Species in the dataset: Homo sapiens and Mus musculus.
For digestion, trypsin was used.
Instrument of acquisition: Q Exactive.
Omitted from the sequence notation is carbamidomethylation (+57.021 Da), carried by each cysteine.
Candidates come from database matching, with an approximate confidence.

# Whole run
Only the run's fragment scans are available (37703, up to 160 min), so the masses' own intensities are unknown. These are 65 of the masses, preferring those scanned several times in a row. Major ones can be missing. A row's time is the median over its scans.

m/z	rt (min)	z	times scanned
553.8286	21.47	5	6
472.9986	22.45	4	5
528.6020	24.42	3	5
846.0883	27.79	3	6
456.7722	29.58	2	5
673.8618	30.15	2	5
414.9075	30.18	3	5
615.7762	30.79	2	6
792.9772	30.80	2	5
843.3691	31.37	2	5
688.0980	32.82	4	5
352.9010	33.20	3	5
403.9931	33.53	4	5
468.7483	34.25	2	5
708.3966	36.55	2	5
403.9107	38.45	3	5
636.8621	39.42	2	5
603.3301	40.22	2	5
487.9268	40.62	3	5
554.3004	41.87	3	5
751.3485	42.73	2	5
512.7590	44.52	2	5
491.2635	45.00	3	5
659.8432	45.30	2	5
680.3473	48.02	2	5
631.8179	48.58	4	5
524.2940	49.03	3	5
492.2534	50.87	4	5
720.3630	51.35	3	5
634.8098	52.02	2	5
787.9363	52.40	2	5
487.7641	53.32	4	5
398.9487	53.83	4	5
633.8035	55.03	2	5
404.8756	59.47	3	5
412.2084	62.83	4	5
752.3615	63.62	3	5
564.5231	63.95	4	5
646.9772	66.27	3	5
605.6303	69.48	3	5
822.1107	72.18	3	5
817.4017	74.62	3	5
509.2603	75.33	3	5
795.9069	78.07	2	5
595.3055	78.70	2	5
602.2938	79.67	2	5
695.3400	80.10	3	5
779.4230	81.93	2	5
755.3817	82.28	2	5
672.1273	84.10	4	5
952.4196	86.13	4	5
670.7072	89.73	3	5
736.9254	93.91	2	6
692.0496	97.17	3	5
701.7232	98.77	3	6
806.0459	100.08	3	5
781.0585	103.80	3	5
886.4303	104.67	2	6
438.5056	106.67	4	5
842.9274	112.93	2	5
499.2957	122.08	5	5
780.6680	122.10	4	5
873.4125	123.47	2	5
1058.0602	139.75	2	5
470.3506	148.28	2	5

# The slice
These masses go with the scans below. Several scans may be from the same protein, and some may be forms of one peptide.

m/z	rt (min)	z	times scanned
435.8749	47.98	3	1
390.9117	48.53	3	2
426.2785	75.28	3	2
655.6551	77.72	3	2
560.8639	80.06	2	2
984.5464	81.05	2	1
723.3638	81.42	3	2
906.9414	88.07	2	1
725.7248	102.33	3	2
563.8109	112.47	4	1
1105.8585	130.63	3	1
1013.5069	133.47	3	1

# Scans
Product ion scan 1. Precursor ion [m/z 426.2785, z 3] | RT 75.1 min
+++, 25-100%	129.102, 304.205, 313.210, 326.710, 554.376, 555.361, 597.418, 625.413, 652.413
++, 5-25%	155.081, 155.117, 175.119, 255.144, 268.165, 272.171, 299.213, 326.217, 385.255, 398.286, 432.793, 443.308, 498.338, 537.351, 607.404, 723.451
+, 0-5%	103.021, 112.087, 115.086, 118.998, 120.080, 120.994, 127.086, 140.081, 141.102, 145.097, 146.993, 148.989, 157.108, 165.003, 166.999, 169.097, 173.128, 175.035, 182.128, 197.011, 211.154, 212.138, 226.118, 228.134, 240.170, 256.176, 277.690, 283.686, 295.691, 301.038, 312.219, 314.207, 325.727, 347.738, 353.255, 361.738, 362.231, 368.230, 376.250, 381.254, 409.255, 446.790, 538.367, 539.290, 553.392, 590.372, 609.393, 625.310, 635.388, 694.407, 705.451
Peak annotations:
112.087,immonium R-NH3
120.080,b2-NH3++
127.086,internal PG-CO
141.102,internal AP-CO
155.081,internal PG
157.108,y1-H2O
169.097,internal AP
175.119,y1
226.118,internal APG
255.144,y2-NH3
256.176,b2
268.165,internal PGI
272.171,y2
277.690,b5++
304.205,b6-H2O++
313.210,b6++
326.710,y6++
361.738,b7++
362.231,y7++
368.230,y3-NH3
385.255,y3
409.255,b4-NH3
446.790,b9++
498.338,y4
537.351,b5-NH3
554.376,b5
555.361,y5
597.418,a6
607.404,b6-H2O
625.413,b6
635.388,y6-NH3
652.413,y6
723.451,y7
Match: RVGLKAPGIIPR
Confidence in the match: very high, 99%

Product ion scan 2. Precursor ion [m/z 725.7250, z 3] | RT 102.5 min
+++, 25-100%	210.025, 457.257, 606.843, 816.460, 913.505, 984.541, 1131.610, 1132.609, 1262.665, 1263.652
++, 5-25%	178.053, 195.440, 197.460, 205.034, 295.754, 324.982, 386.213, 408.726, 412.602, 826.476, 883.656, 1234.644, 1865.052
Peak annotations:
408.726,y7++
457.257,y8++
816.460,y7
826.476,b8
913.505,y8
984.541,b10
1131.610,b11
1132.609,b11 13C
1262.665,b12
Match: VALRTLGDTGFMPPDKITRS
Confidence in the match: high, 90%

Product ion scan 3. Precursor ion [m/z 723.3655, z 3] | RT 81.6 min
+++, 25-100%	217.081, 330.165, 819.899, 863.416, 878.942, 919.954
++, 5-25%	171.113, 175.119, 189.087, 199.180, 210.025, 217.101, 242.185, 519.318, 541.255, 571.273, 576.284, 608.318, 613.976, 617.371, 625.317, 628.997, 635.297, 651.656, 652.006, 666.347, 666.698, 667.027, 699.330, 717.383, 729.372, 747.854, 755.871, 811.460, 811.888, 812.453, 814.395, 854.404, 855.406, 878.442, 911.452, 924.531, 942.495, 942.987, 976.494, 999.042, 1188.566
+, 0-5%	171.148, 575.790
Peak annotations:
175.119,y1
189.087,a2
217.081,b2
330.165,b3
571.273,y9++
635.297,y10++
699.330,y11++
729.372,y6-NH3
755.871,y12++
854.404,y14-H2O++
863.416,y14++
911.452,y15-NH3++
919.954,y15++
976.494,y16++
Match: SELLSQLQQHEEESRAQR
Confidence in the match: high, 90%

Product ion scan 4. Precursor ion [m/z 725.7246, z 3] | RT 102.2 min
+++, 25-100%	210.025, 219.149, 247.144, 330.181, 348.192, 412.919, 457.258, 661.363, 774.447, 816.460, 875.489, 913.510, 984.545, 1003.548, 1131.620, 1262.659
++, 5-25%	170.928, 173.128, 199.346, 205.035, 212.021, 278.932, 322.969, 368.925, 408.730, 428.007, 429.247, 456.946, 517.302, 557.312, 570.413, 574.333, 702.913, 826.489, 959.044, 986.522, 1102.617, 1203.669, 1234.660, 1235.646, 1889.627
Same precursor as scan 2 and at about the same time. Recurring here: scan 2's b8, b10, b11, b12, y7, y7++, y8 and y8++.
Peak annotations:
408.730,y7++
457.258,y8++
557.312,b11-H2O++
816.460,y7
826.489,b8
913.510,y8
984.545,b10
1131.620,b11
1234.660,a12
1262.659,b12
Match: VALRTLGDTGFMPPDKITRS
Confidence in the match: high, 90%
Probable co-eluting peptide: FVTVQTISGTGALR (2+, m/z 725.41): b2 247.144, b3 348.192, y6 574.333, y7 661.363, y8 774.447, y9 875.489, y10 1003.548, y11 1102.617, y12 1203.669

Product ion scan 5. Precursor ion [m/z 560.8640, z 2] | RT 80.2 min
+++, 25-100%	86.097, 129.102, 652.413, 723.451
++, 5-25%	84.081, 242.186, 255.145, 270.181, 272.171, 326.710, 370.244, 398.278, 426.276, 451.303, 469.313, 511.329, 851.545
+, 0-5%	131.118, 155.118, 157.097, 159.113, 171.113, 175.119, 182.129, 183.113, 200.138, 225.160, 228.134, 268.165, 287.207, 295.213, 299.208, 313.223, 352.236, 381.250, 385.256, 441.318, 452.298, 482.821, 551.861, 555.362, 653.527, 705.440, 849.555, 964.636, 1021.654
Relative to scan 1, the neutral mass is about 156.10 Da lighter. The peaks in common include scan 1's y1, y2, y3, y5, y6, y6++ and y7. Shifted by that mass: scan 1's b5 to 398.278 (b4 here), b6 to 469.313 (b5 here).
Peak annotations:
84.081,immonium K-NH3
86.097,immonium L/I
129.102,a2
157.097,b2
171.113,internal GL
175.119,y1
200.138,internal KA
242.186,a3
255.145,y2-NH3
268.165,internal PGI
270.181,b3
272.171,y2
299.208,internal GLK
313.223,internal LKA
326.710,y6++
370.244,internal GLKA
381.250,b4-NH3
385.256,y3
398.278,b4
426.276,y8++
441.318,a5
451.303,b5-H2O
469.313,b5
482.821,y9++
511.329,y10++
551.861,prec-H2O++
555.362,y5
652.413,y6
723.451,y7
849.555,b9
851.545,y8
964.636,y9
1021.654,y10
Match: VGLKAPGIIPR
Confidence in the match: very high, 99%

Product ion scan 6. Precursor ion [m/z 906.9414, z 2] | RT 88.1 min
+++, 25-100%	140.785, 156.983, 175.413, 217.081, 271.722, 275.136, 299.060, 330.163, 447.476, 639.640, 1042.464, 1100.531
Peak annotations:
217.081,b2
330.163,b3
1042.464,y8
Match: SELLSQLQQHEEESR
Confidence in the match: low, 60%

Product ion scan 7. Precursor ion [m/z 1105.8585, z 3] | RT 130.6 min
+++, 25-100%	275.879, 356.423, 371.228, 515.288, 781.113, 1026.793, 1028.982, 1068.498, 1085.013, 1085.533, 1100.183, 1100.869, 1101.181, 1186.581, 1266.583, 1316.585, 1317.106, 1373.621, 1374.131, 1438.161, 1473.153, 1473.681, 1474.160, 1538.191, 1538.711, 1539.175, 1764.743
Peak annotations:
371.228,b3
1085.013,y18++
1100.183,prec-NH3+++
1316.585,y22++
1373.621,y23++
1374.131,y23++ 13C
1473.153,y25++
Match: LKEAQNTCAMLTTFNEIDMSNIQEMRAR
Confidence in the match: low, 60%

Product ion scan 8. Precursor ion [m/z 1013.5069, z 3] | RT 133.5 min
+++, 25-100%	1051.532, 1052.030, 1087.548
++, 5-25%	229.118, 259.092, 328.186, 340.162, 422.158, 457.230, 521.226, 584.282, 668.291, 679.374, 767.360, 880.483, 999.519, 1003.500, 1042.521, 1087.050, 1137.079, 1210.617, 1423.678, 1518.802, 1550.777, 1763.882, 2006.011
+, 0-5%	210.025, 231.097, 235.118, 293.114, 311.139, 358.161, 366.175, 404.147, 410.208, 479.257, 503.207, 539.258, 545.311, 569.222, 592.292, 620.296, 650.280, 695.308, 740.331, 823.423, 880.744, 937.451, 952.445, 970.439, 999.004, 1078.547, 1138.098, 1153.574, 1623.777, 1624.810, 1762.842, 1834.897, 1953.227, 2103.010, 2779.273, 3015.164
Peak annotations:
235.118,y4-H2O++
328.186,b3
340.162,y3
358.161,internal VEE
366.175,internal PPGN
404.147,internal EEY-H2O
410.208,internal YFV
422.158,internal EEY
457.230,b4
479.257,internal PPGNI
521.226,internal VEEY
569.222,internal EEYF
584.282,y5
620.296,b5
695.308,y6-H2O
767.360,b6
970.439,y8
1042.521,y19-H2O++
1051.532,y19++
1052.030,y19++ 13C
1078.547,y20-NH3++
1087.050,y20++
1087.548,y20++ 13C
1423.678,y12
1623.777,y14
Match: VVEEYFVAPPGNISLPKLDEQEPFPHS
Confidence in the match: high, 90%

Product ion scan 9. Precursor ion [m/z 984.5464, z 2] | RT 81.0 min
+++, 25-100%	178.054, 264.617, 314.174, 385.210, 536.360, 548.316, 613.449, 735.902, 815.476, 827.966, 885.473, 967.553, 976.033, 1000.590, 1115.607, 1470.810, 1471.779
Peak annotations:
314.174,b3
385.210,b4
548.316,y5
735.902,y15++
815.476,y8
827.966,y17++
885.473,y18++
976.033,prec-NH3++
1000.590,y10
1115.607,y11
1470.810,y15
Match: VVDALGNAIDGKGPIGSKTR
Confidence in the match: high, 90%

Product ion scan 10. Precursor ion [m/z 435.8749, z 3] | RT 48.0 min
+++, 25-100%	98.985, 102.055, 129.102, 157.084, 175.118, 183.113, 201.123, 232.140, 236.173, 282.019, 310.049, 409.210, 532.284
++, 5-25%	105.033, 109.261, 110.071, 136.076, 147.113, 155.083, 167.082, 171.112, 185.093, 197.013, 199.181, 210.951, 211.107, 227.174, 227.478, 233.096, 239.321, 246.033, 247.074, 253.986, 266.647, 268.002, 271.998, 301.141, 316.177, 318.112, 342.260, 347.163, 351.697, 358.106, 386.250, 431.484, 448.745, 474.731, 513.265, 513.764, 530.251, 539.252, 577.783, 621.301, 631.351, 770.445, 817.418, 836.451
Peak annotations:
102.055,a1
175.118,y1
201.123,a2
211.107,b2-H2O
232.140,y2
266.647,y5++
316.177,y6++
318.112,internal MDA
347.163,y3
351.697,y7++
409.210,y8++
474.731,y9++
530.251,y10-H2O++
532.284,y5
539.252,y10++
631.351,y6
817.418,y8
Match: EVEMDAVGKDGR
Confidence in the match: very high, 99%

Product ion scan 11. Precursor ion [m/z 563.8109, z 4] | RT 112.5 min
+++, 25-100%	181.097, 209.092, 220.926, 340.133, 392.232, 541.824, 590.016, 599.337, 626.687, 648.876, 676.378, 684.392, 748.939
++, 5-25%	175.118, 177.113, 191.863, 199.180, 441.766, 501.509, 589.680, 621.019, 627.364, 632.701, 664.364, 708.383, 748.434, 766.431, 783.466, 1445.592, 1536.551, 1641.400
Peak annotations:
175.118,y1
209.092,b2-H2O
340.133,b3-H2O
392.232,y7++
441.766,y8++
541.824,y10++
589.680,y17+++
599.337,y11++
648.876,y12++
684.392,y13++
708.383,y20+++
748.434,y14++
748.939,y14++ 13C
766.431,y7-NH3
783.466,y7
Match: EPMQTGIKAVDSLVPIGRGQR
Confidence in the match: low, 50%
Other contenders: EPMQTGLKAVDSLVPIGRGQR, low, 50%
The I/L forms fit the peaks equally well.

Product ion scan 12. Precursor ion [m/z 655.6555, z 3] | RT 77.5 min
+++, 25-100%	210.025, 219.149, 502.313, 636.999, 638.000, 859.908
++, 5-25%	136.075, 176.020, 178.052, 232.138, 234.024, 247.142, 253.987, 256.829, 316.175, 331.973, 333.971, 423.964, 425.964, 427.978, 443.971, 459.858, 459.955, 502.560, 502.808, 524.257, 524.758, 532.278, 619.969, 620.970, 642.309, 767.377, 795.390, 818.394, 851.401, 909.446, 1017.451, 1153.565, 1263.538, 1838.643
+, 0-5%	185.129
Relative to scan 10, this peptide measures about 659.34 Da heavier. Recurring here: that scan's y2, y5 and y6++.
Peak annotations:
219.149,a2
232.138,y2
247.142,b2
316.175,y6++
532.278,y5
795.390,y15++
851.401,y16-NH3++
859.908,y16++
909.446,y17++
1263.538,b11
Match: FVEGAREVEMDAVGKDGR
Confidence in the match: high, 90%

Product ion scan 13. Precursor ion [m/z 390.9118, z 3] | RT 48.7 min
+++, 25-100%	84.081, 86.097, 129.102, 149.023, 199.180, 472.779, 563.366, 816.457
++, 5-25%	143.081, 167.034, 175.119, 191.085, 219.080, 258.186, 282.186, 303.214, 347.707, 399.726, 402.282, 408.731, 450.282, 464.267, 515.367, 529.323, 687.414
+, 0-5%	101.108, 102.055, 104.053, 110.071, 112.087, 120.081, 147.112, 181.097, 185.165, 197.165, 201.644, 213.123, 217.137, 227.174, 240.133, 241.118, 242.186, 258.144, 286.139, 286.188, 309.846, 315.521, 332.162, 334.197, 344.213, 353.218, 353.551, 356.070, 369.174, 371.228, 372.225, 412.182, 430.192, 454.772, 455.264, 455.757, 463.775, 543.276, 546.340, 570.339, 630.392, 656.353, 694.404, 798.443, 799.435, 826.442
Peak annotations:
84.081,immonium K-NH3
86.097,immonium L/I
101.108,immonium K
102.055,immonium E
112.087,immonium R-NH3
175.119,y1
199.180,a2
201.644,y3++
227.174,b2
240.133,internal KE-H2O
242.186,internal IK
258.144,internal KE
258.186,y4++
286.139,internal GDI
286.188,y2-NH3
303.214,y2
315.521,y8+++
344.213,y6++
353.218,y9+++
353.551,y9+++ 13C
371.228,internal IKE
399.726,y7-H2O++
402.282,y3
408.731,y7++
430.192,internal KEGD
463.775,y8-H2O++
464.267,y8-NH3++
472.779,y8++
515.367,y4
529.323,y9++
630.392,y5
687.414,y6
798.443,y7-H2O
799.435,y7-NH3
816.457,y7
Match: LIKEGDIVKR
Confidence in the match: very high, 99%

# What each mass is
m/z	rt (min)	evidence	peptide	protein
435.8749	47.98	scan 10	EVEMDAVGKDGR	CPS1
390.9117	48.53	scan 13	LIKEGDIVKR	ATP5F1A
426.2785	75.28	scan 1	RVGLKAPGIIPR	ATP5F1A
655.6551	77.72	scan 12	FVEGAREVEMDAVGKDGR	CPS1
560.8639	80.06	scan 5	VGLKAPGIIPR	ATP5F1A
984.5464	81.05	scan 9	VVDALGNAIDGKGPIGSKTR	ATP5F1A
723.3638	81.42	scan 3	SELLSQLQQHEEESRAQR	MRPS31
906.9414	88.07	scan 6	SELLSQLQQHEEESR (uncertain)	MRPS31, if the peptide is right
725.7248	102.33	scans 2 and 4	VALRTLGDTGFMPPDKITRS	PGAM5
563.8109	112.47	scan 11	EPMQTGIKAVDSLVPIGRGQR (I or L uncertain)	ATP5F1A
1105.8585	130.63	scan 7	LKEAQNTCAMLTTFNEIDMSNIQEMRAR (uncertain)	DLST, if the peptide is right
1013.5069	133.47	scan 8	VVEEYFVAPPGNISLPKLDEQEPFPHS	GATC

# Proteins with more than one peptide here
- Scans 1, 5, 9, 11 and 13: 5 peptides of ATP synthase F(1) complex subunit alpha, mitochondrial (ATP5F1A, P25705). These scans cover residues 124-133, 150-169, 171-182 and 187-207 of its 553 residues.
- Scans 10 and 12: 2 peptides of Carbamoyl-phosphate synthase [ammonia], mitochondrial (CPS1, P31327). These scans cover residues 1169-1186 of its 1500 residues.